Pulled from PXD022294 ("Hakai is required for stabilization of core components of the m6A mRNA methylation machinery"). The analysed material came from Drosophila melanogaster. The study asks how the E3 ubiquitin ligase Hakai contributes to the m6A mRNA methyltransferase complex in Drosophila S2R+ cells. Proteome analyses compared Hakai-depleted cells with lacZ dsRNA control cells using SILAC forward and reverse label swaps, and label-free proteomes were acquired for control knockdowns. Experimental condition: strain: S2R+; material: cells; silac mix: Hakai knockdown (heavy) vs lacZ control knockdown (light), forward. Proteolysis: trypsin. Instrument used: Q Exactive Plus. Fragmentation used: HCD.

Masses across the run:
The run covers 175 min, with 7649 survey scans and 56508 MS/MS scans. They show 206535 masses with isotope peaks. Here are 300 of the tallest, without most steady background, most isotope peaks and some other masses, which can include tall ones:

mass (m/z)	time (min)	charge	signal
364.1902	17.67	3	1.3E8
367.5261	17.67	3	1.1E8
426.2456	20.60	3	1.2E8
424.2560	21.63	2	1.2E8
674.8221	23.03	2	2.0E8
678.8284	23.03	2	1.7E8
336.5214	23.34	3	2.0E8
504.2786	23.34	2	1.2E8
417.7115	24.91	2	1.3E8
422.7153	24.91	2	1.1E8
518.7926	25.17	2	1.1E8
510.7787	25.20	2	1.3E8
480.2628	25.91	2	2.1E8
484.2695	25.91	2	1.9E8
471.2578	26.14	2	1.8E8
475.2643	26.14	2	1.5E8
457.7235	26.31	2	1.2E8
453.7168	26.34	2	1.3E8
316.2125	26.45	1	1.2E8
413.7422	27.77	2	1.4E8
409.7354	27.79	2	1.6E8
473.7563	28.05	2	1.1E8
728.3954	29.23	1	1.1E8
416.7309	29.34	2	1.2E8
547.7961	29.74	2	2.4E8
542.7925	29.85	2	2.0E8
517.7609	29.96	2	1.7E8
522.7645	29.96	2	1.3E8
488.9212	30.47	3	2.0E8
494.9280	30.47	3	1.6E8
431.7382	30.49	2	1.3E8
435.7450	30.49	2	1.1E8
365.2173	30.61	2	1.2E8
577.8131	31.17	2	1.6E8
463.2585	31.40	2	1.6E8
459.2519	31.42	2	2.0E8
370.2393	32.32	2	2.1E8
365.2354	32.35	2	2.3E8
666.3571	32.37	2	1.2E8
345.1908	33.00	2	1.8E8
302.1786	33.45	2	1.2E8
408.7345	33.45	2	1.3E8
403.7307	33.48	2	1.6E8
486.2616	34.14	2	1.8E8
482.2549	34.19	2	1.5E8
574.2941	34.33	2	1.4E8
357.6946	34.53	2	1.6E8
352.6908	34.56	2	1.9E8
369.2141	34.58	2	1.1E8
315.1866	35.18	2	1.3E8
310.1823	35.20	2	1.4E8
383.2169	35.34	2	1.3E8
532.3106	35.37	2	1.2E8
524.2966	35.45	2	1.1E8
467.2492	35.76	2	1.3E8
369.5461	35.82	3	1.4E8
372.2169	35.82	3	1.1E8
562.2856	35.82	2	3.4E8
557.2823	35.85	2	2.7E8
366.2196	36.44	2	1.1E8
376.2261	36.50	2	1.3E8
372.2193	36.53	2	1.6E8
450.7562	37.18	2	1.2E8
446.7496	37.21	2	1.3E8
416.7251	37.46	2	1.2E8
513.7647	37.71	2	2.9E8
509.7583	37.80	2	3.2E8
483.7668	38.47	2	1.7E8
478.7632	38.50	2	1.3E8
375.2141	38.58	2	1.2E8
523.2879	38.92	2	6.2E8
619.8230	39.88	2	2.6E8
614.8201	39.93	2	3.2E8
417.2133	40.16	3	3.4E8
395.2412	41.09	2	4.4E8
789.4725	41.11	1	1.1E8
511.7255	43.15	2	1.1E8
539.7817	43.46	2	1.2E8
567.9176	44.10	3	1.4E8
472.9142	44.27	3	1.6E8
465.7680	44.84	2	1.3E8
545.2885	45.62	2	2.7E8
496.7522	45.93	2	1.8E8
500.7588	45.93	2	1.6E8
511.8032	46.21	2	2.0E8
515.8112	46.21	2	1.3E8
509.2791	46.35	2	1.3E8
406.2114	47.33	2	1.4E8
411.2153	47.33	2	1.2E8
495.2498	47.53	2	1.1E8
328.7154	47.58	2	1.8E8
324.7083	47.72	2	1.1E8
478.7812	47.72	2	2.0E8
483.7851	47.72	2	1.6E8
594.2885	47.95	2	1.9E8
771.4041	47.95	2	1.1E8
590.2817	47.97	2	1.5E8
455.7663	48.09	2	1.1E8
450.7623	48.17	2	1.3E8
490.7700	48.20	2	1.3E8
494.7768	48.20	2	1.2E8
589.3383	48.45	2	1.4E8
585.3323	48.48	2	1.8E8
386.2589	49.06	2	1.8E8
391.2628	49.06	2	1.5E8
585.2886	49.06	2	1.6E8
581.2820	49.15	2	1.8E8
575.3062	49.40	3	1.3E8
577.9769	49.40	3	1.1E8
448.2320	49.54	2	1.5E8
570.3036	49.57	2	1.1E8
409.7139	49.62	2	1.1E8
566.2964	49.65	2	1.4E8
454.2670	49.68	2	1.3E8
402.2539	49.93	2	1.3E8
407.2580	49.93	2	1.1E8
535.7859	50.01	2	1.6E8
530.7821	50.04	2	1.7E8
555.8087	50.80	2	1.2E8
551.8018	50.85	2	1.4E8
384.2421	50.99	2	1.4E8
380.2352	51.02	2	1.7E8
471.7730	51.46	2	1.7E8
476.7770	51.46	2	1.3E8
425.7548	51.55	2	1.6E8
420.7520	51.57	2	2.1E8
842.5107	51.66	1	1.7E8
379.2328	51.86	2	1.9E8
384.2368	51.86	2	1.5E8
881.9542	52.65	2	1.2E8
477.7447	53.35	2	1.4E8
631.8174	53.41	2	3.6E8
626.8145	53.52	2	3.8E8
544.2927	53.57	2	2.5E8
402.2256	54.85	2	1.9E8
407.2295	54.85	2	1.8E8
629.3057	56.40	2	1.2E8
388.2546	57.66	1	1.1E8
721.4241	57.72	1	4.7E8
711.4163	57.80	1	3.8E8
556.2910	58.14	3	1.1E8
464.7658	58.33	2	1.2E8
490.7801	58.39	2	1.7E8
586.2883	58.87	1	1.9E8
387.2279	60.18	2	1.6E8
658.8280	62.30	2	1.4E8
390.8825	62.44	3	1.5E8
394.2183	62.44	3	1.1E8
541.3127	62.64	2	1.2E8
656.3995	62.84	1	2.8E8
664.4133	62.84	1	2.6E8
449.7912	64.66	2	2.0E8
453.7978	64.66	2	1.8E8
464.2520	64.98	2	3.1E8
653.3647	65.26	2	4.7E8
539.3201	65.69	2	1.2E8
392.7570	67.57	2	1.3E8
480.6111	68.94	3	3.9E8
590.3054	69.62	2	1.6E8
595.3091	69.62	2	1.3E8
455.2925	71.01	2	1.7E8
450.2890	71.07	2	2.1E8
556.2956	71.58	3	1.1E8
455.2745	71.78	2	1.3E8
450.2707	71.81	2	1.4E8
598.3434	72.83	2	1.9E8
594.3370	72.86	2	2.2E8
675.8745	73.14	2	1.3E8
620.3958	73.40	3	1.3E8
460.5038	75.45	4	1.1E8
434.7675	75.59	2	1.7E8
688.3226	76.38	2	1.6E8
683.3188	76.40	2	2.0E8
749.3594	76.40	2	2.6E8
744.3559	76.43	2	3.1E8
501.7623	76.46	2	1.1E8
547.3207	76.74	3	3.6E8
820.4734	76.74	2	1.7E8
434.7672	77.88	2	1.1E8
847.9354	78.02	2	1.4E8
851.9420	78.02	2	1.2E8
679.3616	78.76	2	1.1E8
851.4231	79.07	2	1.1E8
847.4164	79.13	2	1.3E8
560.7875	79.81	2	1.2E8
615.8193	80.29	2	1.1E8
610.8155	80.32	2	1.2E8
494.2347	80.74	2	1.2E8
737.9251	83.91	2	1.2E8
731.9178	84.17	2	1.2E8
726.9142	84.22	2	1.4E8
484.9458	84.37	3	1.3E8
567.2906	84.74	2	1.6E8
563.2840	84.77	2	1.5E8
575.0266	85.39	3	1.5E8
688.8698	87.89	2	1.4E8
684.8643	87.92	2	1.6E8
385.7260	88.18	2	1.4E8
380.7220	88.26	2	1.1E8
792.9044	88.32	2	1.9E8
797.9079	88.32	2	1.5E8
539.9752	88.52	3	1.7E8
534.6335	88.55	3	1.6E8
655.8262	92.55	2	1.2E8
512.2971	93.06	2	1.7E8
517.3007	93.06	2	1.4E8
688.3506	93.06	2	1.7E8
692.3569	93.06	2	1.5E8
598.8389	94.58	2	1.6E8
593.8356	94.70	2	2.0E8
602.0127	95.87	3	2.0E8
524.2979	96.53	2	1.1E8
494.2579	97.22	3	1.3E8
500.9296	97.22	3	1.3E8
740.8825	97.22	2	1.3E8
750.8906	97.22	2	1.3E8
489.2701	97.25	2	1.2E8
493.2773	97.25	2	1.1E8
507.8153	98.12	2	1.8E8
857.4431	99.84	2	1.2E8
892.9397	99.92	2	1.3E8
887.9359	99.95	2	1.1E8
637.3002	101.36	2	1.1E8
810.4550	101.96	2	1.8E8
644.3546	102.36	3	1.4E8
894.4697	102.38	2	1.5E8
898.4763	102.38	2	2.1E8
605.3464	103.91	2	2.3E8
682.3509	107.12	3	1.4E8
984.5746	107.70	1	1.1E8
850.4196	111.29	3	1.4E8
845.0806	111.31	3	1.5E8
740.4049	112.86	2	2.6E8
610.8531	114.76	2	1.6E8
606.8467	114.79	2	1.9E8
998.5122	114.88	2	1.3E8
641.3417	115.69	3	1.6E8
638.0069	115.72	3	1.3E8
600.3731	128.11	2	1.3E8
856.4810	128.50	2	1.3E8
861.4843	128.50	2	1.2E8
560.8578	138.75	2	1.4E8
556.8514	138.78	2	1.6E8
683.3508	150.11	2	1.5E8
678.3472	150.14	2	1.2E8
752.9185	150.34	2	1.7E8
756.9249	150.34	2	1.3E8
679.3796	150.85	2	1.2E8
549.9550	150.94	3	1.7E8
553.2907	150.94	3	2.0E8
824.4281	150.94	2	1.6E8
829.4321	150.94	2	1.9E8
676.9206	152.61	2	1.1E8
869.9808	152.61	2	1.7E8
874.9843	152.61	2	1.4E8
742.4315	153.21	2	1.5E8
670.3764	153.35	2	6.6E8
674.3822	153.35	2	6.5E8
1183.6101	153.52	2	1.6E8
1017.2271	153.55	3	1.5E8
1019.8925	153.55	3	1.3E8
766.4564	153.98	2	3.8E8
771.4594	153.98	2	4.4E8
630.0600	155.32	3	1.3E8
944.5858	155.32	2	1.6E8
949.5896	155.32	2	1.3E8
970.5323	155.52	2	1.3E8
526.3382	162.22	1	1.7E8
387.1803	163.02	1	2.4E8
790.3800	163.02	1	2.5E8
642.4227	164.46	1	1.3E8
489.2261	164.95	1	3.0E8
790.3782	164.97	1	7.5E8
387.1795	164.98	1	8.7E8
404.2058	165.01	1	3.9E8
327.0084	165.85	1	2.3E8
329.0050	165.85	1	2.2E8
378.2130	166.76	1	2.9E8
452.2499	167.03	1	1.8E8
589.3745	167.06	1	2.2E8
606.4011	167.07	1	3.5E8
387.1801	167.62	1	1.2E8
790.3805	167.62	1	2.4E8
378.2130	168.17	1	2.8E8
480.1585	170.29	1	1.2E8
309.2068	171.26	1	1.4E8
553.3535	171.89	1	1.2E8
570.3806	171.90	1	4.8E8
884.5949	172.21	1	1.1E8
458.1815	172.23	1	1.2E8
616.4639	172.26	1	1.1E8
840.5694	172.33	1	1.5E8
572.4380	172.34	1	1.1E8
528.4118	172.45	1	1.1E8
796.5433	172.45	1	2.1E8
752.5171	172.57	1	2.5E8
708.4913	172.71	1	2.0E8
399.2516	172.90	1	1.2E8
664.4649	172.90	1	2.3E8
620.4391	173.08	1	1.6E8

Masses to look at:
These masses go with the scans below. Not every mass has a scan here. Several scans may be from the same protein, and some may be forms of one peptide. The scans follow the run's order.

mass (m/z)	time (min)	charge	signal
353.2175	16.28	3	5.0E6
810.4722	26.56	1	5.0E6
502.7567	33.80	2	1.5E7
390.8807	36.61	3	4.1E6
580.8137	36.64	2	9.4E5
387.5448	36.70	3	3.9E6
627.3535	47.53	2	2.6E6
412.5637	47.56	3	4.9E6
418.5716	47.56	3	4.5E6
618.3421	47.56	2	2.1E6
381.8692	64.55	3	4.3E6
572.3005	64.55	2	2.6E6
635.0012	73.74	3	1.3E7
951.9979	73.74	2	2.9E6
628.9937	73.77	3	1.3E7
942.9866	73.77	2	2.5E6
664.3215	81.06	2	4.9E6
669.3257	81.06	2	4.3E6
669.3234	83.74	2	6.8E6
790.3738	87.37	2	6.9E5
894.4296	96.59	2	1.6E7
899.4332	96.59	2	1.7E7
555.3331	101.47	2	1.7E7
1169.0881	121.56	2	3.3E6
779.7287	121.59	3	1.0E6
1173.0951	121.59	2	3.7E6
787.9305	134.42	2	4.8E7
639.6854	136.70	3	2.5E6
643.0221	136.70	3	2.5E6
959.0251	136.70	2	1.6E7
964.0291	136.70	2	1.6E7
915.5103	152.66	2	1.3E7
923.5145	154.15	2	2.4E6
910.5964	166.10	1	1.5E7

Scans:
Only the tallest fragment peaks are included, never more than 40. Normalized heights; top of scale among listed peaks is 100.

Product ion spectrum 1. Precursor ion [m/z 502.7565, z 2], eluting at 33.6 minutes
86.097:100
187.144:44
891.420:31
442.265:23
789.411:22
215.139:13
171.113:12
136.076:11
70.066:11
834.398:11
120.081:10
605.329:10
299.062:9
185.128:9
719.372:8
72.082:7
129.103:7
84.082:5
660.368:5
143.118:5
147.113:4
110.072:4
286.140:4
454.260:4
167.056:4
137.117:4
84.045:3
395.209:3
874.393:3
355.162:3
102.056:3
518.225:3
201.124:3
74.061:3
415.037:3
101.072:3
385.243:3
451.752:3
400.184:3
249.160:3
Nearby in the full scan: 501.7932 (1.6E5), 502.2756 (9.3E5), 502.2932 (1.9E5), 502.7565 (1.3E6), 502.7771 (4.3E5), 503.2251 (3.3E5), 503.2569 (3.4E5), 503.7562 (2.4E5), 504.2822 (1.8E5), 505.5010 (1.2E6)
Fragment ions:
y1: 185.128
y3: 385.243
y4: 442.265
y5: 605.329
y6: 719.372
y7: 834.398
y8: 891.420
b2: 171.113
b3: 286.140
b4: 400.184
y8-NH3: 874.393
a2: 143.118
internal TV: 201.124
immonium V: 72.082
immonium T: 74.061
immonium L/I: 86.097
immonium Y: 136.076
Sequence: IGDNYGTVR(+10)
Conf.: 99%

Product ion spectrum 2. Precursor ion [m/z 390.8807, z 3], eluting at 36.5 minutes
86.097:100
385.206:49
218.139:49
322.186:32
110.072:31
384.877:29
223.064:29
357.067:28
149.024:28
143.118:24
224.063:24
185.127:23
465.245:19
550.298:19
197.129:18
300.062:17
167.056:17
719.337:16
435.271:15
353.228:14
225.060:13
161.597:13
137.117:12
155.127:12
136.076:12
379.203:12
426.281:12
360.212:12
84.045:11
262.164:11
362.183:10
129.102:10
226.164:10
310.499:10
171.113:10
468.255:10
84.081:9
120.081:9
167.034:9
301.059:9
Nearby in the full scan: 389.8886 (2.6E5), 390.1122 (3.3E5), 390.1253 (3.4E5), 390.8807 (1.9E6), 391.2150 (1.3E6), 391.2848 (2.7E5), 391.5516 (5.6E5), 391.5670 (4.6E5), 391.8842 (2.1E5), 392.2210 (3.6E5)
Fragment ions:
y1: 185.127
y2: 322.186
y2 2+: 161.597
y3: 435.271
y3 2+: 218.139
y4: 550.298
y7 2+: 465.245
y7 3+: 310.499
b3-NH3: 362.183
b6-NH3: 719.337
p-H2O 3+: 384.877
p-NH3 3+: 385.206
immonium E-H2O: 84.045
immonium L/I: 86.097
immonium H: 110.072
Sequence: QLHELDLHR(+10)
Conf.: 99%

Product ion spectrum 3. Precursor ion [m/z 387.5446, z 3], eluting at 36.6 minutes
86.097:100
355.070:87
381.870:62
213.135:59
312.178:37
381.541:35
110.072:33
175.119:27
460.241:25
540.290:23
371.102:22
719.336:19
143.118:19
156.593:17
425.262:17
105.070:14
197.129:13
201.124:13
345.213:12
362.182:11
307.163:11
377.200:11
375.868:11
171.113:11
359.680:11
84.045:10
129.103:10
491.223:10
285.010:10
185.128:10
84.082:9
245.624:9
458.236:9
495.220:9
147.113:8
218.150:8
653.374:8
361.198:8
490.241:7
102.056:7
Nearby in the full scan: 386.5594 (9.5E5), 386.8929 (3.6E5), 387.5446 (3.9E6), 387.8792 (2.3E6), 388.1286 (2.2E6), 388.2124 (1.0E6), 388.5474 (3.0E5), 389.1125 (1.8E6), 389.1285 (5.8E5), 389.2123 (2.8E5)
Compared with scan 2, the neutral mass is about 10.01 Da lighter. Shifted by that mass, divided by the ion's charge: scan 2's y1 to 175.119, y2 to 312.178, y2 2+ to 156.593, y3 to 425.262, y3 2+ to 213.135.
Fragment ions:
y1: 175.119
y2: 312.178
y2 2+: 156.593
y3: 425.262
y3 2+: 213.135
y4: 540.290
y5: 653.374
y7 2+: 460.241
y7 3+: 307.163
b3-H2O: 361.198
b3-NH3: 362.182
b4-H2O: 490.241
b4-NH3: 491.223
b4-H2O 2+: 245.624
b6-NH3: 719.336
b6-H2O 2+: 359.680
p-H2O 3+: 381.541
p-NH3 3+: 381.870
internal HELD: 495.220
immonium E-H2O: 84.045
immonium L/I: 86.097
immonium E: 102.056
immonium H: 110.072
Sequence: QLHELDLHR
Conf.: 99%

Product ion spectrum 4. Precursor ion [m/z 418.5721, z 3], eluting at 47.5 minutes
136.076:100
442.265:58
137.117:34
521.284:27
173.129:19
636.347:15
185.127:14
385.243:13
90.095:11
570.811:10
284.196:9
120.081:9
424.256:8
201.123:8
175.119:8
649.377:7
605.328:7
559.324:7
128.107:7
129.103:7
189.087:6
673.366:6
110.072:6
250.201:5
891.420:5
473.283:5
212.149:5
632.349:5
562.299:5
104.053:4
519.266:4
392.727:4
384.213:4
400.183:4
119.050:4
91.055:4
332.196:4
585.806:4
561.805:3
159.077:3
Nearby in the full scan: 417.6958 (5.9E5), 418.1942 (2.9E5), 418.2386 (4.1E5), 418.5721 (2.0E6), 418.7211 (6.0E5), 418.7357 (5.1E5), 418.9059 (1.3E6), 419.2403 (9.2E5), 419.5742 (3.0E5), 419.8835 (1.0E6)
Against scan 1, this peptide measures about 249.20 Da heavier. Shared peaks include scan 1's y1, y3, y4, y5 and y8. Moved by the same mass: scan 1's b4 to 649.377 (b6 here).
Fragment ions:
y1: 185.127
y2: 284.196
y3: 385.243
y4: 442.265
y5: 605.328
y8: 891.420
y10 2+: 570.811
b2: 250.201
b6: 649.377
y4-H2O: 424.256
y10-H2O 2+: 561.805
y10-NH3 2+: 562.299
b6-NH3: 632.349
internal GT: 159.077
internal TV-CO: 173.129
internal TV: 201.123
internal IGDN: 400.183
immonium Y: 136.076
Sequence: IK(+8)IGDNYGTVR(+10)
Conf.: 99%

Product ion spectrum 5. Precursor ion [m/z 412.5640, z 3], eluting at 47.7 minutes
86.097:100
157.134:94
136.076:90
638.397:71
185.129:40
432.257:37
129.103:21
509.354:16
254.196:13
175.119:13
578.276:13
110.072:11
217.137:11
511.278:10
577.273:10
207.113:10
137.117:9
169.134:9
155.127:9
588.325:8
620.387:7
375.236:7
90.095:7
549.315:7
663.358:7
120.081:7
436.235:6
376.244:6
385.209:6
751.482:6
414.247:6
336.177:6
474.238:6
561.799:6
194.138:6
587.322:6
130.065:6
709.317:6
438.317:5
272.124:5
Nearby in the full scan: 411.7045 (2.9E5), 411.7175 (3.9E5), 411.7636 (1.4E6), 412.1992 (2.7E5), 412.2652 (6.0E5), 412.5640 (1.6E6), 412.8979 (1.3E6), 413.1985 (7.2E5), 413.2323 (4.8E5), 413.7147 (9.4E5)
Fragment ions:
y1: 175.119
y3: 375.236
y4: 432.257
y10 2+: 561.799
y4-H2O: 414.247
b3-H2O 2+: 169.134
immonium L/I: 86.097
immonium Y: 136.076
Sequence: IKIGDNYGTVR
Conf.: 90%

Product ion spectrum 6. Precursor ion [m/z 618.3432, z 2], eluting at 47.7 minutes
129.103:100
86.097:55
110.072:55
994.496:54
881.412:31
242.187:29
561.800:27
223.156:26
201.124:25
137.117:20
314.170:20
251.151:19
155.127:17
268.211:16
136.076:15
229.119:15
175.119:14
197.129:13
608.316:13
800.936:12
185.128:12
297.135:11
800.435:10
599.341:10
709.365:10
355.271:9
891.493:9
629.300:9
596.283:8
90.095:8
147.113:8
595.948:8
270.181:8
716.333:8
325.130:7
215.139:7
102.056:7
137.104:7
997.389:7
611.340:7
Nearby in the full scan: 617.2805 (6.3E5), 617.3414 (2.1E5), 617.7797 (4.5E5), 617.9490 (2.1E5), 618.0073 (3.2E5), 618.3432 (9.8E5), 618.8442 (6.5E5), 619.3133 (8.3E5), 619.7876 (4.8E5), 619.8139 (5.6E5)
Fragment ions:
y1: 175.119
y6: 709.365
y8: 881.412
y9: 994.496
y10 2+: 561.800
b2: 242.187
b3: 355.271
immonium L/I: 86.097
immonium Y: 136.076
Sequence: IKIGDNYGTVR
Conf.: 99%

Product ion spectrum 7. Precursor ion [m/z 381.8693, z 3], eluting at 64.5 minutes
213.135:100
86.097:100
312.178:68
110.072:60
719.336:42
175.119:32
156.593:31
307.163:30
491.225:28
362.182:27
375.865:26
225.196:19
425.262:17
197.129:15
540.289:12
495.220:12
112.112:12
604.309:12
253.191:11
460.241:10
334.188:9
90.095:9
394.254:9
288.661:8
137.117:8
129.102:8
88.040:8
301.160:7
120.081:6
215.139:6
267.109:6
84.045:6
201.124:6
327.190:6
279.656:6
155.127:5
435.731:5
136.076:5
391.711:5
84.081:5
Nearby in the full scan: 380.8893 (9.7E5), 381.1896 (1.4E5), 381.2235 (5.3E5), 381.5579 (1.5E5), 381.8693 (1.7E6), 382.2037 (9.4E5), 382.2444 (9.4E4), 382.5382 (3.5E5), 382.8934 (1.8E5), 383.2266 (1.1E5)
Against scan 3, this peptide measures about 17.03 Da lighter. Recurring here: scan 3's y1, y2, y2 2+, y3, y3 2+, y4, y7 2+ and y7 3+.
Fragment ions:
y1: 175.119
y2: 312.178
y2 2+: 156.593
y3: 425.262
y3 2+: 213.135
y4: 540.289
y5 2+: 327.190
y6 2+: 391.711
y7 2+: 460.241
y7 3+: 307.163
b3: 362.182
b4: 491.225
b5: 604.309
b6: 719.336
a1: 84.045
a2: 197.129
a3: 334.188
p-H2O 3+: 375.865
internal HE: 267.109
internal HELD: 495.220
immonium L/I: 86.097
immonium D: 88.040
immonium H: 110.072
Sequence: (pyro)-QLHELDLHR
Conf.: 99%

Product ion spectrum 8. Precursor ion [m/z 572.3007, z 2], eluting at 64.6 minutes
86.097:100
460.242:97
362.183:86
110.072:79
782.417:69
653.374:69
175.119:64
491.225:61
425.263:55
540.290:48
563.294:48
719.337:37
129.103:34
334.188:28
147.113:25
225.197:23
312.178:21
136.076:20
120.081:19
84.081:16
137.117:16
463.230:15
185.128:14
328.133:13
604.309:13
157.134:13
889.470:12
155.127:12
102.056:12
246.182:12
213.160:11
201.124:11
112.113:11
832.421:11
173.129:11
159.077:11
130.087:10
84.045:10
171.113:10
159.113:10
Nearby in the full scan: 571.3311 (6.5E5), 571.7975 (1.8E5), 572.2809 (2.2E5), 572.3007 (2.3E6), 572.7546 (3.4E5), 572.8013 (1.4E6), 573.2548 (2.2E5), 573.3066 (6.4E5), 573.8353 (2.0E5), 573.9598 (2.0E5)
The same neutral mass as scan 7, at another charge and at about the same time. Recurring here: scan 7's b4, b5, b6, y1, y2, y3, y4 and y7 2+.
Fragment ions:
y1: 175.119
y2: 312.178
y3: 425.263
y4: 540.290
y5: 653.374
y6: 782.417
y7 2+: 460.242
b3: 362.183
b4: 491.225
b5: 604.309
b6: 719.337
b7: 832.421
a1: 84.045
a3: 334.188
a4: 463.230
p-H2O 2+: 563.294
immonium L/I: 86.097
immonium E: 102.056
immonium H: 110.072
Sequence: (pyro)-QLHELDLHR
Conf.: 99%

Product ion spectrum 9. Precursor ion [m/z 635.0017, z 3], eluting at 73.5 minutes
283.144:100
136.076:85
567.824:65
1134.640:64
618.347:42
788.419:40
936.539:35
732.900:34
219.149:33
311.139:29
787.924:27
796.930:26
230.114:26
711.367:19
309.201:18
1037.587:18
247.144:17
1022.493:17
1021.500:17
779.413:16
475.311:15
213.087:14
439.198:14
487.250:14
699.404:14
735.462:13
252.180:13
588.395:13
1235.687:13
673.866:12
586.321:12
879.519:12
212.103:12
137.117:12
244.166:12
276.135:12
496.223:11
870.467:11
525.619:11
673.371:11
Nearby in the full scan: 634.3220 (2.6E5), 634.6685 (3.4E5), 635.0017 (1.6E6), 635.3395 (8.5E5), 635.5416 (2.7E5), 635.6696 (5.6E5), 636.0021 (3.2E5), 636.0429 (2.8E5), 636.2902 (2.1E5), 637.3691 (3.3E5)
Fragment ions:
y3: 309.201
y4: 475.311
y5: 588.395
y6: 735.462
y8: 879.519
y9: 936.539
y10: 1037.587
y11: 1134.640
y11 2+: 567.824
y12: 1235.687
y12 2+: 618.347
y14 2+: 732.900
y15 2+: 796.930
y16 2+: 870.467
b2: 311.139
b3: 439.198
y1-H2O: 137.117
y13-H2O 2+: 673.371
y13-NH3 2+: 673.866
y15-H2O 2+: 787.924
y15-NH3 2+: 788.419
a2: 283.144
internal QT-H2O: 212.103
internal QT: 230.114
internal FQ: 276.135
immonium Y: 136.076
Sequence: YFQTQTPTGGSFIR(+10)PGK(+8)
Conf.: 99%

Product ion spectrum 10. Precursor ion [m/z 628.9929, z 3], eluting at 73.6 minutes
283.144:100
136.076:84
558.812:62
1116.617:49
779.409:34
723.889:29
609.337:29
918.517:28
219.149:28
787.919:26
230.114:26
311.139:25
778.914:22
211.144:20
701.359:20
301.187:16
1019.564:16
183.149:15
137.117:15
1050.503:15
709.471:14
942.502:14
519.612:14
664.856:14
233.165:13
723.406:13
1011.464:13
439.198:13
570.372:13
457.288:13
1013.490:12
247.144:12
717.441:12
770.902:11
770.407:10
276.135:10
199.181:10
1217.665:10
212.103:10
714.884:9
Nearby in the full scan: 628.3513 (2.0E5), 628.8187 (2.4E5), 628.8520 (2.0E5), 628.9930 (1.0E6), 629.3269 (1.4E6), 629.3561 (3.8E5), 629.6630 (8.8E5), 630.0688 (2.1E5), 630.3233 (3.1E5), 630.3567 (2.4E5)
Relative to scan 9, this peptide measures about 18.03 Da lighter. Shared peaks include scan 9's b2 and b3. Moved by the same mass: scan 9's y4 to 457.288, y5 to 570.372, y6 to 717.441, y9 to 918.517, y10 to 1019.564.
Fragment ions:
y3: 301.187
y4: 457.288
y5: 570.372
y6: 717.441
y9: 918.517
y10: 1019.564
y11: 1116.617
y11 2+: 558.812
y12: 1217.665
y12 2+: 609.337
y14 2+: 723.889
y15 2+: 787.919
b2: 311.139
b3: 439.198
y13-NH3 2+: 664.856
y14-H2O 2+: 714.884
y15-H2O 2+: 778.914
y15-NH3 2+: 779.409
a2: 283.144
internal QT-H2O: 212.103
internal QT: 230.114
internal FQ: 276.135
immonium Y: 136.076
Sequence: YFQTQTPTGGSFIRPGK
Conf.: 99%

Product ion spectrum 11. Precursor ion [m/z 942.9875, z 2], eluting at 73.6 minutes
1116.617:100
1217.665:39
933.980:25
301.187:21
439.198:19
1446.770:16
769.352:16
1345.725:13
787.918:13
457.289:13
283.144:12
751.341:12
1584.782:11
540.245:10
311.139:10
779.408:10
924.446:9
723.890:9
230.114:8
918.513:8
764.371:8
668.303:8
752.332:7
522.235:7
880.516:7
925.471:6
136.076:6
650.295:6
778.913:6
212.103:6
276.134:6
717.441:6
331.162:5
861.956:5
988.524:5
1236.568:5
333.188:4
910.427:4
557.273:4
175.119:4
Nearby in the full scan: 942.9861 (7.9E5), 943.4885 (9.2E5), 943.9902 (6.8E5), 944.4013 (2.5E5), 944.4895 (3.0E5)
The same neutral mass as scan 10, at another charge and at about the same time. Shared peaks include scan 10's y3, y4, y6, y9, y11, y12, y14 2+ and y15 2+.
Fragment ions:
y3: 301.187
y4: 457.289
y6: 717.441
y9: 918.513
y11: 1116.617
y12: 1217.665
y13: 1345.725
y14: 1446.770
y14 2+: 723.890
y15 2+: 787.918
b2: 311.139
b3: 439.198
b4: 540.245
b5: 668.303
b6: 769.352
b14: 1584.782
y15-H2O 2+: 778.913
y15-NH3 2+: 779.408
b4-H2O: 522.235
b5-H2O: 650.295
b6-H2O: 751.341
b6-NH3: 752.332
a2: 283.144
p-H2O 2+: 933.980
internal QT-H2O: 212.103
internal QT: 230.114
internal FQ: 276.134
internal TQT: 331.162
immonium Y: 136.076
Sequence: YFQTQTPTGGSFIRPGK
Conf.: 99%

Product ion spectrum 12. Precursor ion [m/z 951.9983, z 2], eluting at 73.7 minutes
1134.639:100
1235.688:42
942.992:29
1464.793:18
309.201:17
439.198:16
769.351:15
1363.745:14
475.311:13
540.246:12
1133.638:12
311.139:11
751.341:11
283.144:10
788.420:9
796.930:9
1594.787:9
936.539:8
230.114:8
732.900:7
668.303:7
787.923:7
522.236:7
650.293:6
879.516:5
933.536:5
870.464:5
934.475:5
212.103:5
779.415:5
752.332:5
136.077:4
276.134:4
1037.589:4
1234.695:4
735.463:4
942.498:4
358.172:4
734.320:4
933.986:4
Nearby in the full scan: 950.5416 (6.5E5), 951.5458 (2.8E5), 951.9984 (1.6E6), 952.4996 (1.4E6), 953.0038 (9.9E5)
The same neutral mass as scan 9, at another charge and at about the same time. Shared peaks include scan 9's y8, y9, y10, y11, y12, y14 2+, y15 2+ and y16 2+.
Fragment ions:
y3: 309.201
y4: 475.311
y6: 735.463
y8: 879.516
y9: 936.539
y10: 1037.589
y11: 1134.639
y12: 1235.688
y13: 1363.745
y14: 1464.793
y14 2+: 732.900
y15 2+: 796.930
y16 2+: 870.464
b2: 311.139
b3: 439.198
b4: 540.246
b5: 668.303
b6: 769.351
b14: 1594.787
y15-H2O 2+: 787.923
y15-NH3 2+: 788.420
b4-H2O: 522.236
b5-H2O: 650.293
b6-H2O: 751.341
b6-NH3: 752.332
a2: 283.144
p-H2O 2+: 942.992
internal QT-H2O: 212.103
internal QT: 230.114
internal FQ: 276.134
internal QTQ: 358.172
immonium Y: 136.077
Sequence: YFQTQTPTGGSFIR(+10)PGK(+8)
Conf.: 99%

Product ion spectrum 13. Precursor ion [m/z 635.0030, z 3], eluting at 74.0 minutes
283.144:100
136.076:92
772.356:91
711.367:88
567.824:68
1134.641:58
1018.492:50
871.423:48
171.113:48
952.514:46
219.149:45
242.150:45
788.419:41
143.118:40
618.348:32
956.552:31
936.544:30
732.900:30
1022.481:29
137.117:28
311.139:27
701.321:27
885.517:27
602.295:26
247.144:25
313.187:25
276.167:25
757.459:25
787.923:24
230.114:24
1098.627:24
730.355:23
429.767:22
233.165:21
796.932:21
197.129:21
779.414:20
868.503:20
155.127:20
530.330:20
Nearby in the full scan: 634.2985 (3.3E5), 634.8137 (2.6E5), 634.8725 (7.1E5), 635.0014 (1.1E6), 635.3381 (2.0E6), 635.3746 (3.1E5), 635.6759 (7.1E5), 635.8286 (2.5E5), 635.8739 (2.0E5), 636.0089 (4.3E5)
The same precursor as scan 9 and at about the same time. The peaks in common include scan 9's b2, y9, y11, y11 2+, y12 2+, y14 2+ and y15 2+.
Fragment ions:
y1: 155.127
y9: 936.544
y11: 1134.641
y11 2+: 567.824
y12 2+: 618.348
y14 2+: 732.900
y15 2+: 796.932
b2: 311.139
y1-H2O: 137.117
y15-H2O 2+: 787.923
y15-NH3 2+: 788.419
a2: 283.144
immonium Y: 136.076
Sequence: YFQTQTPTGGSFIR(+10)PGK(+8)
Conf.: 85%
Alternative assignments: something else, probability 15%

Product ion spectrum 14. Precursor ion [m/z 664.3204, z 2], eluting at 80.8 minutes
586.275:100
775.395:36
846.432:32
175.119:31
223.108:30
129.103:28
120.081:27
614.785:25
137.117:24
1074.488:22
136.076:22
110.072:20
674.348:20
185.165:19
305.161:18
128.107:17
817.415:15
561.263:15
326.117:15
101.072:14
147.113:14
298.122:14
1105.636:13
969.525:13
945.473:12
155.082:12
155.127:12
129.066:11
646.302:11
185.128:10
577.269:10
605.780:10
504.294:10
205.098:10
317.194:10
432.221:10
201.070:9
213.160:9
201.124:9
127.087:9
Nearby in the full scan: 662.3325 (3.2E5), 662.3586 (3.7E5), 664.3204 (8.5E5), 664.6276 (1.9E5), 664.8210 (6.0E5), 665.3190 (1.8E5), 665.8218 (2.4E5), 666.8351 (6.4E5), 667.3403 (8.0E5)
Fragment ions:
y1: 175.119
y3: 317.194
y4: 432.221
y5: 561.263
y6: 674.348
y7: 775.395
y8: 846.432
y9: 1074.488
y10 2+: 586.275
y11 2+: 614.785
y10-H2O 2+: 577.269
y11-H2O 2+: 605.780
a2: 129.103
internal GP-CO: 127.087
internal GP: 155.082
internal PC(nem)-CO: 298.122
internal PC(nem): 326.117
Sequence: VGPC(nem)ATLEDAAR
Conf.: 99%

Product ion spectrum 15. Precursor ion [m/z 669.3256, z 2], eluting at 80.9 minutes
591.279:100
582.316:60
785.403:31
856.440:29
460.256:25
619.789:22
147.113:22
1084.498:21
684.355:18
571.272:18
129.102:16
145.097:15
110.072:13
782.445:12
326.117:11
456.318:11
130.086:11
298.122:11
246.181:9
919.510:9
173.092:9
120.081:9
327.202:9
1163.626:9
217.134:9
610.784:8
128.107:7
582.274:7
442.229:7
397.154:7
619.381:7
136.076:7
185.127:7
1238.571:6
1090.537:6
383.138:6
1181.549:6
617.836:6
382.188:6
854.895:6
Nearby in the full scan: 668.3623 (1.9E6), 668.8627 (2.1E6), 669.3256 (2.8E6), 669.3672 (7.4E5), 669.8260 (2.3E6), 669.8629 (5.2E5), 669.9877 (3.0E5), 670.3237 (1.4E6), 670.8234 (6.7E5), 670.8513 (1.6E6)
Compared with scan 14, this peptide measures about 10.01 Da heavier. Moved by the same mass: that scan's y1 to 185.127, y3 to 327.202, y4 to 442.229, y5 to 571.272, y6 to 684.355.
Fragment ions:
y1: 185.127
y3: 327.202
y4: 442.229
y5: 571.272
y6: 684.355
y7: 785.403
y8: 856.440
y9: 1084.498
y10: 1181.549
y10 2+: 591.279
y11: 1238.571
y11 2+: 619.789
y10-H2O 2+: 582.274
y11-H2O 2+: 610.784
a2: 129.102
internal AT-CO: 145.097
internal AT: 173.092
internal PC(nem)-CO: 298.122
internal PC(nem): 326.117
internal GPC(nem): 383.138
internal PC(nem)A: 397.154
Sequence: VGPC(nem)ATLEDAAR(+10)
Conf.: 99%

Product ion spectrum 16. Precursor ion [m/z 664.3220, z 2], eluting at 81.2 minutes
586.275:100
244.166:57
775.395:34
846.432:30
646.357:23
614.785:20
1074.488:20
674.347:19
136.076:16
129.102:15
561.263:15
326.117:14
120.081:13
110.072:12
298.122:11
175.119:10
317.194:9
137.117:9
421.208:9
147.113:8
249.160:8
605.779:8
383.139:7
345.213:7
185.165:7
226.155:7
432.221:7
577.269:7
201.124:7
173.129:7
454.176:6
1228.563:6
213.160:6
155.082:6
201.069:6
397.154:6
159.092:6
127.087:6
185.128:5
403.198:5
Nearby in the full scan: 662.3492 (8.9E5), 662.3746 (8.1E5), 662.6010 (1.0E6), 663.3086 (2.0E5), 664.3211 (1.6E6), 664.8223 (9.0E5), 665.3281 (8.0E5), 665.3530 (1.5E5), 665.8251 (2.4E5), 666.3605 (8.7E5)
Same precursor as scan 14 and at about the same time. Shared peaks include that scan's y4, y5, y6, y7, y8, y9, y10 2+ and y11 2+.
Fragment ions:
y1: 175.119
y3: 317.194
y4: 432.221
y5: 561.263
y6: 674.347
y7: 775.395
y8: 846.432
y9: 1074.488
y10 2+: 586.275
y11: 1228.563
y11 2+: 614.785
y10-H2O 2+: 577.269
y11-H2O 2+: 605.779
a2: 129.102
a3: 226.155
internal GP-CO: 127.087
internal GP: 155.082
internal PC(nem)-CO: 298.122
internal PC(nem): 326.117
internal GPC(nem): 383.139
internal PC(nem)A: 397.154
internal GPC(nem)A: 454.176
Sequence: VGPC(nem)ATLEDAAR
Conf.: 99%

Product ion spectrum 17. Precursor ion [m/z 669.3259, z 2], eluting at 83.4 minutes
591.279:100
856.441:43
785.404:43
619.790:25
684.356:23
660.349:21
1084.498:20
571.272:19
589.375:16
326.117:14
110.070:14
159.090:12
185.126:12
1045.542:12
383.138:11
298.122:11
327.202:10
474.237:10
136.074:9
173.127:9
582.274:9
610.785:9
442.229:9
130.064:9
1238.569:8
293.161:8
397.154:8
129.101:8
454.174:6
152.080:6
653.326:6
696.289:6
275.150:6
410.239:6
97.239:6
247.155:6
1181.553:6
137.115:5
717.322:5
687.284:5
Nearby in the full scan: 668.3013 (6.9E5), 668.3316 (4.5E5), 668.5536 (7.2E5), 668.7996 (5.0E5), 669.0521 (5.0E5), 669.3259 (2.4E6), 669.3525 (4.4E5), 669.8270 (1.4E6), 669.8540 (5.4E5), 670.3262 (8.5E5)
Same precursor as scan 15, but 2 min later. Recurring here: scan 15's y6, y7, y8, y9, y10, y10 2+, y11 and y11 2+.
Fragment ions:
y1: 185.126
y3: 327.202
y4: 442.229
y5: 571.272
y6: 684.356
y7: 785.404
y8: 856.441
y9: 1084.498
y10: 1181.553
y10 2+: 591.279
y11: 1238.569
y11 2+: 619.790
y10-H2O 2+: 582.274
y11-H2O 2+: 610.785
a2: 129.101
internal PC(nem)-CO: 298.122
internal PC(nem): 326.117
internal GPC(nem): 383.138
internal PC(nem)A: 397.154
internal GPC(nem)A: 454.174
Sequence: VGPC(nem)ATLEDAAR(+10)
Conf.: 99%

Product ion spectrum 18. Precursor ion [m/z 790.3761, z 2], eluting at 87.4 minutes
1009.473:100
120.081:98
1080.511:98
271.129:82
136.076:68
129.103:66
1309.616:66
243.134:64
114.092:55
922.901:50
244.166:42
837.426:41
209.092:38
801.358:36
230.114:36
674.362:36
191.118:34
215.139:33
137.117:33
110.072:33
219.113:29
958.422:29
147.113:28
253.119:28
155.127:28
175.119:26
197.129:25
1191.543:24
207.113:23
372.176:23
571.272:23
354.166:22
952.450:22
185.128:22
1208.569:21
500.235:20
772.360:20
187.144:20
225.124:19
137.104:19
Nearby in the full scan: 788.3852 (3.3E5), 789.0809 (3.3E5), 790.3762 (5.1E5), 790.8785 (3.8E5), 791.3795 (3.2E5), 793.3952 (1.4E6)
Fragment ions:
y1: 147.113
y2: 244.166
y8: 952.450
y9: 1009.473
y10: 1080.511
y11: 1208.569
b4: 500.235
b5: 571.272
y1-H2O: 129.103
y11-NH3: 1191.543
a2: 207.113
internal AGT: 230.114
immonium H: 110.072
immonium F: 120.081
immonium Y: 136.076
Sequence: SFHQAGTYTDIDPK
Conf.: 75%
Alternative assignments: something else, probability 25%

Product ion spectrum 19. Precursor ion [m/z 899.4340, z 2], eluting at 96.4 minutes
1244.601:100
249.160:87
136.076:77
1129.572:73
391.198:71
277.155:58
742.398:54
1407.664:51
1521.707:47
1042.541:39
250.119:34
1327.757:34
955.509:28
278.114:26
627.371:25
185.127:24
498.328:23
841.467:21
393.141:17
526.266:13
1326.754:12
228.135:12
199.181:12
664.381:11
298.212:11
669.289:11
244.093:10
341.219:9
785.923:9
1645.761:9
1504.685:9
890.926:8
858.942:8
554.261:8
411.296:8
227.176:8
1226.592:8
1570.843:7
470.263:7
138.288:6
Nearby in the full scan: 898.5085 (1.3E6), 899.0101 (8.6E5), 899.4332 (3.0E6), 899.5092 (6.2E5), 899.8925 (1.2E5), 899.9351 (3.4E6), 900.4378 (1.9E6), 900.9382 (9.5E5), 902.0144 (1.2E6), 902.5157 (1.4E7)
Fragment ions:
y1: 185.127
y2: 298.212
y3: 411.296
y4: 498.328
y5: 627.371
y6: 742.398
y7: 841.467
y8: 955.509
y9: 1042.541
y10: 1129.572
y11: 1244.601
y12: 1407.664
y13: 1521.707
b2: 277.155
b3: 391.198
b4: 554.261
b5: 669.289
y11-H2O: 1226.592
y13-NH3: 1504.685
a2: 249.160
a4: 526.266
p-NH3 2+: 890.926
internal LI-CO: 199.181
internal LI: 227.176
internal LN: 228.135
internal NY-CO: 250.119
internal NY: 278.114
internal NYD: 393.141
immonium Y: 136.076
Sequence: YLNYDSSNVDESLIR(+10)
Conf.: 99%

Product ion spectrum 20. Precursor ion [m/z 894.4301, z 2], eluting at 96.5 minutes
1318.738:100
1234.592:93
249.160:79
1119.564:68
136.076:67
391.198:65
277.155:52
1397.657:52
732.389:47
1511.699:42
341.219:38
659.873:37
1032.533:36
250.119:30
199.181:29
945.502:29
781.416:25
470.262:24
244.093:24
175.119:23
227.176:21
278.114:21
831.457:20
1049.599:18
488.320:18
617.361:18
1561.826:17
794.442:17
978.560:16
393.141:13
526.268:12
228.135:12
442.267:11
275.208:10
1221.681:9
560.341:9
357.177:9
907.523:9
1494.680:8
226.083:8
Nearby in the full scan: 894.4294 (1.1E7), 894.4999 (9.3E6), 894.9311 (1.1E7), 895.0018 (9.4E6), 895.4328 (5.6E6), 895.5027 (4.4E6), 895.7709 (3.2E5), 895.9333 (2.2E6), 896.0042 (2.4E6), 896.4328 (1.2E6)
Relative to scan 19, this peptide measures about 10.01 Da lighter. Recurring here: scan 19's b2 and b3. Shifted by that mass: that scan's y1 to 175.119, y4 to 488.320, y5 to 617.361, y6 to 732.389, y7 to 831.457.
Fragment ions:
y1: 175.119
y4: 488.320
y5: 617.361
y6: 732.389
y7: 831.457
y8: 945.502
y9: 1032.533
y10: 1119.564
y11: 1234.592
y12: 1397.657
y13: 1511.699
b2: 277.155
b3: 391.198
y13-NH3: 1494.680
a2: 249.160
internal LI-CO: 199.181
internal LI: 227.176
internal LN: 228.135
internal NY-CO: 250.119
internal NY: 278.114
internal NYD: 393.141
immonium Y: 136.076
Sequence: YLNYDSSNVDESLIR
Conf.: 99%

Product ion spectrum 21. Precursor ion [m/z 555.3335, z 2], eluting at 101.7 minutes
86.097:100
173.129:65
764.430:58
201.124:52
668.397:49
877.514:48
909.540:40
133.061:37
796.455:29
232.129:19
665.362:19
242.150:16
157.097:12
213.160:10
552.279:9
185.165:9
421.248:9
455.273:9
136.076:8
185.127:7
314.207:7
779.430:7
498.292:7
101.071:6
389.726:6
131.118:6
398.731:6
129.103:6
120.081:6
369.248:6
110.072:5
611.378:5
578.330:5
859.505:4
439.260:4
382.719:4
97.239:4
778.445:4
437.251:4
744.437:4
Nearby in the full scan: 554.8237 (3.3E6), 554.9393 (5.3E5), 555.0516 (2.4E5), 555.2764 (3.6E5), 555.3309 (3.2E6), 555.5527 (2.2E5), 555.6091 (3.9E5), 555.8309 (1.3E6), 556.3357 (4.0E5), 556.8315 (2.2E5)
Fragment ions: nothing assigned
Sequence: no peptide assigned

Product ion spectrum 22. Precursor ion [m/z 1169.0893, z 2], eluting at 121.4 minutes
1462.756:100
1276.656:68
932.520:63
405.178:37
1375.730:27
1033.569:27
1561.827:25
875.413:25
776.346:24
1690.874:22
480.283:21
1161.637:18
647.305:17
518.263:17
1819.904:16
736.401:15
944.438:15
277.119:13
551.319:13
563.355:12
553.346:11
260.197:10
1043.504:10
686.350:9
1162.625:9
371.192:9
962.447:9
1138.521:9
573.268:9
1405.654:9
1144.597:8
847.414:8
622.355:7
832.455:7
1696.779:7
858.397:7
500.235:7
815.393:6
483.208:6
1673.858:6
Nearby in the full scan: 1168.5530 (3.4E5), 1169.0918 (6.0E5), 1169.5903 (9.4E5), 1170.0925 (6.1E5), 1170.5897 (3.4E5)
Fragment ions:
y2: 260.197
y4: 480.283
y5: 551.319
y6: 622.355
y7: 736.401
y9: 932.520
y10: 1033.569
y11: 1161.637
y12: 1276.656
y13: 1375.730
y14: 1462.756
y15: 1561.827
y16: 1690.874
y17: 1819.904
b2: 277.119
b3: 405.178
b4: 518.263
b5: 647.305
b6: 776.346
b7: 875.413
b8: 962.447
b12: 1405.654
y11-NH3: 1144.597
b7-NH3: 858.397
b8-H2O: 944.438
b9-H2O: 1043.504
internal EQL: 371.192
internal EQLE: 500.235
Sequence: FEQLEEVSVDQTPVNAAGYLK
Conf.: 99%

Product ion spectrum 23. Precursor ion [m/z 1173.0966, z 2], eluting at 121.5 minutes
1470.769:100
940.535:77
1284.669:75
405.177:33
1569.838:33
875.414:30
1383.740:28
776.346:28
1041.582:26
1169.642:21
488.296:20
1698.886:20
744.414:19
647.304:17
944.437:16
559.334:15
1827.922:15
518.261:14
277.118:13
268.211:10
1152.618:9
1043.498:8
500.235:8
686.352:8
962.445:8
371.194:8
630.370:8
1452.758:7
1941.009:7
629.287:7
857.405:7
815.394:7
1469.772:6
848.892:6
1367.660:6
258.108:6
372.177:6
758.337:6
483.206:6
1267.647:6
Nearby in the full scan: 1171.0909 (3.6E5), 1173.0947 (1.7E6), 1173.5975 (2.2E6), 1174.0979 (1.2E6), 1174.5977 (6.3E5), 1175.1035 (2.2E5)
Compared with scan 22, this peptide measures about 8.01 Da heavier. The peaks in common include that scan's b2, b3, b4, b5, b6, b7 and b8. Moved by the same mass: scan 22's y2 to 268.211, y4 to 488.296, y5 to 559.334, y6 to 630.370, y7 to 744.414.
Fragment ions:
y2: 268.211
y4: 488.296
y5: 559.334
y6: 630.370
y7: 744.414
y9: 940.535
y10: 1041.582
y11: 1169.642
y12: 1284.669
y13: 1383.740
y14: 1470.769
y15: 1569.838
y16: 1698.886
y17: 1827.922
y18: 1941.009
b2: 277.118
b3: 405.177
b4: 518.261
b5: 647.304
b6: 776.346
b7: 875.414
b8: 962.445
y11-NH3: 1152.618
y12-NH3: 1267.647
y14-H2O: 1452.758
b6-H2O: 758.337
b7-H2O: 857.405
b8-H2O: 944.437
b9-H2O: 1043.498
internal EQ: 258.108
internal EQL: 371.194
internal LEE: 372.177
internal EQLE: 500.235
Sequence: FEQLEEVSVDQTPVNAAGYLK(+8)
Conf.: 99%

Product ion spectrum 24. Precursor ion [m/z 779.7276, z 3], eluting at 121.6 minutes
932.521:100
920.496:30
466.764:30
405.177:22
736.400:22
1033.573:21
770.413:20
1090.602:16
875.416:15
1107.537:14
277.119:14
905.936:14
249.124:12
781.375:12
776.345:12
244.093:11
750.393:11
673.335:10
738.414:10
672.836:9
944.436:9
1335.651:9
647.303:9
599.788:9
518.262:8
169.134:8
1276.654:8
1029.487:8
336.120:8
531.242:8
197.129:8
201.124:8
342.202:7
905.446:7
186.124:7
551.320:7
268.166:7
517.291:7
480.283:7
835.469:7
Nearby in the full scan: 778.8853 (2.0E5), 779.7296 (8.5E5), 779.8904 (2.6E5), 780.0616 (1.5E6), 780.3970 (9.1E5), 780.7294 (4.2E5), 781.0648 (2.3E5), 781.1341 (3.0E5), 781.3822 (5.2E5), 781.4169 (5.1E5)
Same neutral mass as scan 22, at another charge and at about the same time. The peaks in common include scan 22's b6, b7, y4, y5, y7, y9, y10 and y12.
Fragment ions:
y4: 480.283
y5: 551.320
y7: 736.400
y8: 835.469
y9: 932.521
y9 2+: 466.764
y10: 1033.573
y10 2+: 517.291
y12: 1276.654
b2: 277.119
b3: 405.177
b4: 518.262
b5: 647.303
b6: 776.345
b7: 875.416
b8-H2O: 944.436
a2: 249.124
internal PV-CO: 169.134
internal PV: 197.129
internal DQ: 244.093
Sequence: FEQLEEVSVDQTPVNAAGYLK
Conf.: 99%

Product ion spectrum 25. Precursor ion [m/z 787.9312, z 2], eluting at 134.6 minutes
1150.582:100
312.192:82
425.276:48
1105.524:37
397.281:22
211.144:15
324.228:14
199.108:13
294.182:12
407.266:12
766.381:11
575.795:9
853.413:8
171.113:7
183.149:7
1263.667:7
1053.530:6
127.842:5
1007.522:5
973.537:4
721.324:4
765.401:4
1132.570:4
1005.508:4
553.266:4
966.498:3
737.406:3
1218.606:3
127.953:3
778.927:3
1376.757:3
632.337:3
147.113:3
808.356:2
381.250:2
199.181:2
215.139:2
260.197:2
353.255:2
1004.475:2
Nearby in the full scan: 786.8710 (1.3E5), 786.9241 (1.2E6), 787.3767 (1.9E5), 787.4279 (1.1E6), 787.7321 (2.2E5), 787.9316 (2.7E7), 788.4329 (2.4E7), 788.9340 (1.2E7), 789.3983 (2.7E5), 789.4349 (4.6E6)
Fragment ions: nothing assigned
Sequence: no peptide assigned

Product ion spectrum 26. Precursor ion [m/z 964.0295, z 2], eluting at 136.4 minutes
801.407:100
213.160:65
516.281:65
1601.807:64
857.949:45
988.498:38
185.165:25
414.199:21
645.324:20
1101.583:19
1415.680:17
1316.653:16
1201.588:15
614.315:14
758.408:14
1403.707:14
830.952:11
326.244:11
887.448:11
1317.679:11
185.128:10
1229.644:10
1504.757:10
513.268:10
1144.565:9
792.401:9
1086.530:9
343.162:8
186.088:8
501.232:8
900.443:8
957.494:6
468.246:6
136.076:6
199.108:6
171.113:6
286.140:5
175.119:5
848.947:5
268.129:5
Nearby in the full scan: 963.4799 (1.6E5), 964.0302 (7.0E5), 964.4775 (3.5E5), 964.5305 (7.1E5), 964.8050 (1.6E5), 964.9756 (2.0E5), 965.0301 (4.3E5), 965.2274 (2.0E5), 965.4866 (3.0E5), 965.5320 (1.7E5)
Fragment ions:
y1: 185.128
y4: 516.281
y5: 645.324
y6: 758.408
y7: 887.448
y8: 988.498
y9: 1101.583
y10: 1229.644
y12: 1403.707
y13: 1504.757
y14: 1601.807
y14 2+: 801.407
y15 2+: 857.949
b2: 213.160
b3: 326.244
y14-H2O 2+: 792.401
y15-H2O 2+: 848.947
a2: 185.165
internal PT-CO: 171.113
internal PT: 199.108
internal PTS-H2O: 268.129
internal PTS: 286.140
internal PTSSQ: 501.232
internal PTSSQI: 614.315
Sequence: LVLPTSSQITELEPSFR(+10)
Conf.: 99%

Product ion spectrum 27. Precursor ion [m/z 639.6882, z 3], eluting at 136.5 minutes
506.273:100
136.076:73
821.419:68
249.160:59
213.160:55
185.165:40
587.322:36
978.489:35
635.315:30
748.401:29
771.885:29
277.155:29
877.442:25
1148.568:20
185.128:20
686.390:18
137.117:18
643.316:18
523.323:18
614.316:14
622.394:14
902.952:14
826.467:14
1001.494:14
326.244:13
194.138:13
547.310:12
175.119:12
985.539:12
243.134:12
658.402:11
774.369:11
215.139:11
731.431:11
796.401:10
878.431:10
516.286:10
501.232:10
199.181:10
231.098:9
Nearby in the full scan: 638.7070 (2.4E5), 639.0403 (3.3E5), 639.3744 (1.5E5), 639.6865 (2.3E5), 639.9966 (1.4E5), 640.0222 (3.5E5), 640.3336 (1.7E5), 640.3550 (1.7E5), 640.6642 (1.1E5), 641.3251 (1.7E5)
Relative to scan 26, the neutral mass is about 10.00 Da lighter. Shared peaks include scan 26's b2 and b3. Moved by the same mass: that scan's y4 to 506.273, y5 to 635.315, y6 to 748.401, y7 to 877.442, y8 to 978.489.
Fragment ions:
y1: 175.119
y4: 506.273
y5: 635.315
y6: 748.401
y7: 877.442
y8: 978.489
y14 2+: 796.401
b2: 213.160
b3: 326.244
b8: 826.467
a2: 185.165
internal PTSSQ: 501.232
internal PTSSQI: 614.316
Sequence: LVLPTSSQITELEPSFR
Conf.: 90%

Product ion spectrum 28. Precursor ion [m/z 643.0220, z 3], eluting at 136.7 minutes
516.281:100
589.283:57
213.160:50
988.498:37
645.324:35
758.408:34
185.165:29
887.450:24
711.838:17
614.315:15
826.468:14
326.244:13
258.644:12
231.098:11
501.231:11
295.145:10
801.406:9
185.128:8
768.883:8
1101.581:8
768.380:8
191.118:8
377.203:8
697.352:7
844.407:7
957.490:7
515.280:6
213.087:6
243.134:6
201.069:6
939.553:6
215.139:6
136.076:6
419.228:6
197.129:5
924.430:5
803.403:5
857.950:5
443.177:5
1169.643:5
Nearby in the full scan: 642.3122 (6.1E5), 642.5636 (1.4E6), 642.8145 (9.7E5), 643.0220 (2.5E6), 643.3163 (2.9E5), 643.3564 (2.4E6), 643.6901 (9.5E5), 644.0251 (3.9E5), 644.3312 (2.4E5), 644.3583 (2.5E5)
The same neutral mass as scan 26, in a different charge state and at about the same time. Shared peaks include that scan's y4, y5, y6, y7, y8, y9, y14 2+ and y15 2+.
Fragment ions:
y1: 185.128
y3: 419.228
y4: 516.281
y4 2+: 258.644
y5: 645.324
y6: 758.408
y7: 887.450
y8: 988.498
y9: 1101.581
y14 2+: 801.406
y15 2+: 857.950
b2: 213.160
b3: 326.244
b8: 826.468
b9: 939.553
b11: 1169.643
a2: 185.165
internal IT-H2O: 197.129
internal TE-H2O: 213.087
internal IT: 215.139
internal TE: 231.098
internal EL: 243.134
internal PTSSQ: 501.231
internal PTSSQI: 614.315
Sequence: LVLPTSSQITELEPSFR(+10)
Conf.: 99%

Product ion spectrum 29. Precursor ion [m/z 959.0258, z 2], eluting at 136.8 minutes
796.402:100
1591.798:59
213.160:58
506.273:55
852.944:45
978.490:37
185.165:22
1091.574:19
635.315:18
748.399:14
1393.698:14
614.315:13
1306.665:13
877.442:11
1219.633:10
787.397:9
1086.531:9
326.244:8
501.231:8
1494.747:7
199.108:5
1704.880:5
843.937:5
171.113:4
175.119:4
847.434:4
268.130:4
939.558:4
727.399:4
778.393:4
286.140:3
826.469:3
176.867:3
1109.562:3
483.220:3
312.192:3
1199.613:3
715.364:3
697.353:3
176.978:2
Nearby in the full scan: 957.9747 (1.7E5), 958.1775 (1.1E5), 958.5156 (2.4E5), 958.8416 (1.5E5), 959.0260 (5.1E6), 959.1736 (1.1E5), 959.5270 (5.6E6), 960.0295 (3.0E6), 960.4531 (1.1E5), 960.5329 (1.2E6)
The same neutral mass as scan 27, at another charge and at about the same time. Recurring here: scan 27's b8, y1, y4, y5, y6, y7, y8 and y14 2+.
Fragment ions:
y1: 175.119
y4: 506.273
y5: 635.315
y6: 748.399
y7: 877.442
y8: 978.490
y9: 1091.574
y10: 1219.633
y11: 1306.665
y12: 1393.698
y12 2+: 697.353
y13: 1494.747
y14: 1591.798
y14 2+: 796.402
y15: 1704.880
y15 2+: 852.944
b2: 213.160
b3: 326.244
b8: 826.469
b9: 939.558
y14-H2O 2+: 787.397
y15-H2O 2+: 843.937
a2: 185.165
internal PT-CO: 171.113
internal PT: 199.108
internal PTS-H2O: 268.130
internal PTS: 286.140
internal LPT: 312.192
internal PTSSQ: 501.231
internal PTSSQI: 614.315
Sequence: LVLPTSSQITELEPSFR
Conf.: 99%

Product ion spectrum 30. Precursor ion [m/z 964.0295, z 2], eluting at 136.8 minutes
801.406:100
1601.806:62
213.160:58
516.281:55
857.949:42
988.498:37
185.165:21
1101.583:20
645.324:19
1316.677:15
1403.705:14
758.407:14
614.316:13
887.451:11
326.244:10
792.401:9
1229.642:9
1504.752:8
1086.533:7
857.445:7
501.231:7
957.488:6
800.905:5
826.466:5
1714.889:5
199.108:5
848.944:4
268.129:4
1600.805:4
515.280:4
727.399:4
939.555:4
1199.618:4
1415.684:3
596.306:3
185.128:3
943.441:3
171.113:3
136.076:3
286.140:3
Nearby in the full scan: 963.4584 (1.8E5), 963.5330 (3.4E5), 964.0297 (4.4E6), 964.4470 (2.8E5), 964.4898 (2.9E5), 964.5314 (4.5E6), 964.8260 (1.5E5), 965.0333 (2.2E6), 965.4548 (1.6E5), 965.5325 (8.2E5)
The same precursor as scan 26 and at about the same time. Shared peaks include scan 26's y8, y9, y10, y12, y13, y14, y14 2+ and y15 2+.
Fragment ions:
y1: 185.128
y4: 516.281
y5: 645.324
y6: 758.407
y7: 887.451
y8: 988.498
y9: 1101.583
y10: 1229.642
y11: 1316.677
y12: 1403.705
y13: 1504.752
y14: 1601.806
y14 2+: 801.406
y15: 1714.889
y15 2+: 857.949
b2: 213.160
b3: 326.244
b8: 826.466
b9: 939.555
y14-H2O 2+: 792.401
y15-H2O 2+: 848.944
a2: 185.165
internal PT-CO: 171.113
internal PT: 199.108
internal PTS-H2O: 268.129
internal PTS: 286.140
internal PTSSQ: 501.231
internal PTSSQI: 614.316
Sequence: LVLPTSSQITELEPSFR(+10)
Conf.: 99%

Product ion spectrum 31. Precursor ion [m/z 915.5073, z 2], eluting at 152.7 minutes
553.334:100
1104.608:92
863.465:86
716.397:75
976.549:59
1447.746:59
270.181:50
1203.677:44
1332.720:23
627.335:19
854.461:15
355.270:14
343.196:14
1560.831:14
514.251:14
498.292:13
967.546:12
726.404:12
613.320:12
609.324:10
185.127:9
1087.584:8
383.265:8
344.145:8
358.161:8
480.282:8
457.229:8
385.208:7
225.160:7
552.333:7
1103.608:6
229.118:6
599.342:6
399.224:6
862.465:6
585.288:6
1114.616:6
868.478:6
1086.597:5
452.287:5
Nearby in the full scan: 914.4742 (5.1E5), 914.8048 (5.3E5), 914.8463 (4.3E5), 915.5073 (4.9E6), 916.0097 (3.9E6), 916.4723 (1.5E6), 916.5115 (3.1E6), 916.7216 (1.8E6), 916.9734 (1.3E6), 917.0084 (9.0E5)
Fragment ions:
y1: 185.127
y3: 343.196
y5: 553.334
y6: 716.397
y7: 863.465
y8: 976.549
y9: 1104.608
y10: 1203.677
y11: 1332.720
y12: 1447.746
y13: 1560.831
b3: 270.181
b4: 383.265
b5: 498.292
b6: 627.335
b7: 726.404
b8: 854.461
b9: 967.546
b10: 1114.616
y9-H2O: 1086.597
y9-NH3: 1087.584
b5-H2O: 480.282
b6-H2O: 609.324
a4: 355.270
a6: 599.342
internal ID: 229.118
internal DEV: 344.145
internal IDE: 358.161
internal GIID: 399.224
internal IDEV: 457.229
Sequence: VGIIDEVQLFYPLGTR(+10)
Conf.: 99%

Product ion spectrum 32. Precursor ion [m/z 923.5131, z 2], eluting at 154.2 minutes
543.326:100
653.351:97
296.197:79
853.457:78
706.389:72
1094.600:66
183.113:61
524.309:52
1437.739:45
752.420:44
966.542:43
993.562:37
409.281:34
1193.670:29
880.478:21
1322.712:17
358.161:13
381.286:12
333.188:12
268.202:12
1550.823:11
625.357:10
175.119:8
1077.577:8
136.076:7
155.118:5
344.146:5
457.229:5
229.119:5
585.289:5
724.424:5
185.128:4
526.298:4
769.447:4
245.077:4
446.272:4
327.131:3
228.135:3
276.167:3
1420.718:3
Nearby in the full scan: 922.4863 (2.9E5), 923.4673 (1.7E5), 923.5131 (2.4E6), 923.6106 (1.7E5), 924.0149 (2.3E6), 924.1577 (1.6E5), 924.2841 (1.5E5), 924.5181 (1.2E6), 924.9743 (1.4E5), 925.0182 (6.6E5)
Fragment ions:
y1: 175.119
y2: 276.167
y3: 333.188
y4: 446.272
y5: 543.326
y6: 706.389
y7: 853.457
y8: 966.542
y9: 1094.600
y10: 1193.670
y11: 1322.712
y12: 1437.739
y13: 1550.823
b2: 183.113
b3: 296.197
b4: 409.281
b5: 524.309
b6: 653.351
b7: 752.420
b8: 880.478
b9: 993.562
y5-NH3: 526.298
y9-NH3: 1077.577
y12-NH3: 1420.718
a2: 155.118
a3: 268.202
a4: 381.286
a6: 625.357
a7: 724.424
internal VQ: 228.135
internal ID: 229.119
internal DE: 245.077
internal DEV: 344.146
internal IDE: 358.161
internal IDEV: 457.229
immonium Y: 136.076
Sequence: (+26)-VGIIDEVQLFYPLGTR
Conf.: 90%

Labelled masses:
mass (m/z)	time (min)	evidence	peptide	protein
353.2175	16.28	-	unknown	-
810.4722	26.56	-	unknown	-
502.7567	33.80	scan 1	IGDNYGTVR(+10)	Tbce
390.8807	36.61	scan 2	QLHELDLHR(+10)	Tbce
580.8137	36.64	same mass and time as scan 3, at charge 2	QLHELDLHR	Tbce
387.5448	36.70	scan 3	QLHELDLHR	Tbce
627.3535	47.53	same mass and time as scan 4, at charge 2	IK(+8)IGDNYGTVR(+10)	Tbce
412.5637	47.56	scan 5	IKIGDNYGTVR	Tbce
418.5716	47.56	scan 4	IK(+8)IGDNYGTVR(+10)	Tbce
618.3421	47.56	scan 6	IKIGDNYGTVR	Tbce
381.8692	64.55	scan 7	(pyro)-QLHELDLHR	Tbce
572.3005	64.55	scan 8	(pyro)-QLHELDLHR	Tbce
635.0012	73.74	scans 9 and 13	YFQTQTPTGGSFIR(+10)PGK(+8)	Tbce
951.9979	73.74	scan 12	YFQTQTPTGGSFIR(+10)PGK(+8)	Tbce
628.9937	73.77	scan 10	YFQTQTPTGGSFIRPGK	Tbce
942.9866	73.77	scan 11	YFQTQTPTGGSFIRPGK	Tbce
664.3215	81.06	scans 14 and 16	VGPC(nem)ATLEDAAR	Tbce
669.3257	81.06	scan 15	VGPC(nem)ATLEDAAR(+10)	Tbce
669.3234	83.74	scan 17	VGPC(nem)ATLEDAAR(+10)	Tbce
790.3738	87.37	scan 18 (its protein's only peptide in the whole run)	SFHQAGTYTDIDPK (uncertain)	Tep2, if the peptide is right (rests on one peptide)
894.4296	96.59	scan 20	YLNYDSSNVDESLIR	Tbce
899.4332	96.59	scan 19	YLNYDSSNVDESLIR(+10)	Tbce
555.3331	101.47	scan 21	unknown	-
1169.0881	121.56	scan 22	FEQLEEVSVDQTPVNAAGYLK	Tbce
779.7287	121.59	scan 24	FEQLEEVSVDQTPVNAAGYLK	Tbce
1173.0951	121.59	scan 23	FEQLEEVSVDQTPVNAAGYLK(+8)	Tbce
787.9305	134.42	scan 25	unknown	-
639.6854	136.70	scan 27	LVLPTSSQITELEPSFR	Tbce
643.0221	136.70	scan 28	LVLPTSSQITELEPSFR(+10)	Tbce
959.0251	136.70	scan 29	LVLPTSSQITELEPSFR	Tbce
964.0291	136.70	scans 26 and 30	LVLPTSSQITELEPSFR(+10)	Tbce
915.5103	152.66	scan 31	VGIIDEVQLFYPLGTR(+10)	Tbce
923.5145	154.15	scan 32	(+26)-VGIIDEVQLFYPLGTR	Tbce
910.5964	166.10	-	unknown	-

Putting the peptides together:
- Scans 1, 2, 3, 4, 5, 6, 7, 8, 9, 10, 11, 12, 13, 14, 15, 16, 17, 19, 20, 22, 23, 24, 26, 27, 28, 29, 30, 31 and 32: 9 peptides of Tubulin-specific chaperone E (Tbce, A1Z6J5). These scans cover residues 2-28, 62-90, 93-107, 133-153, 194-210 and 262-270 of its 523 residues.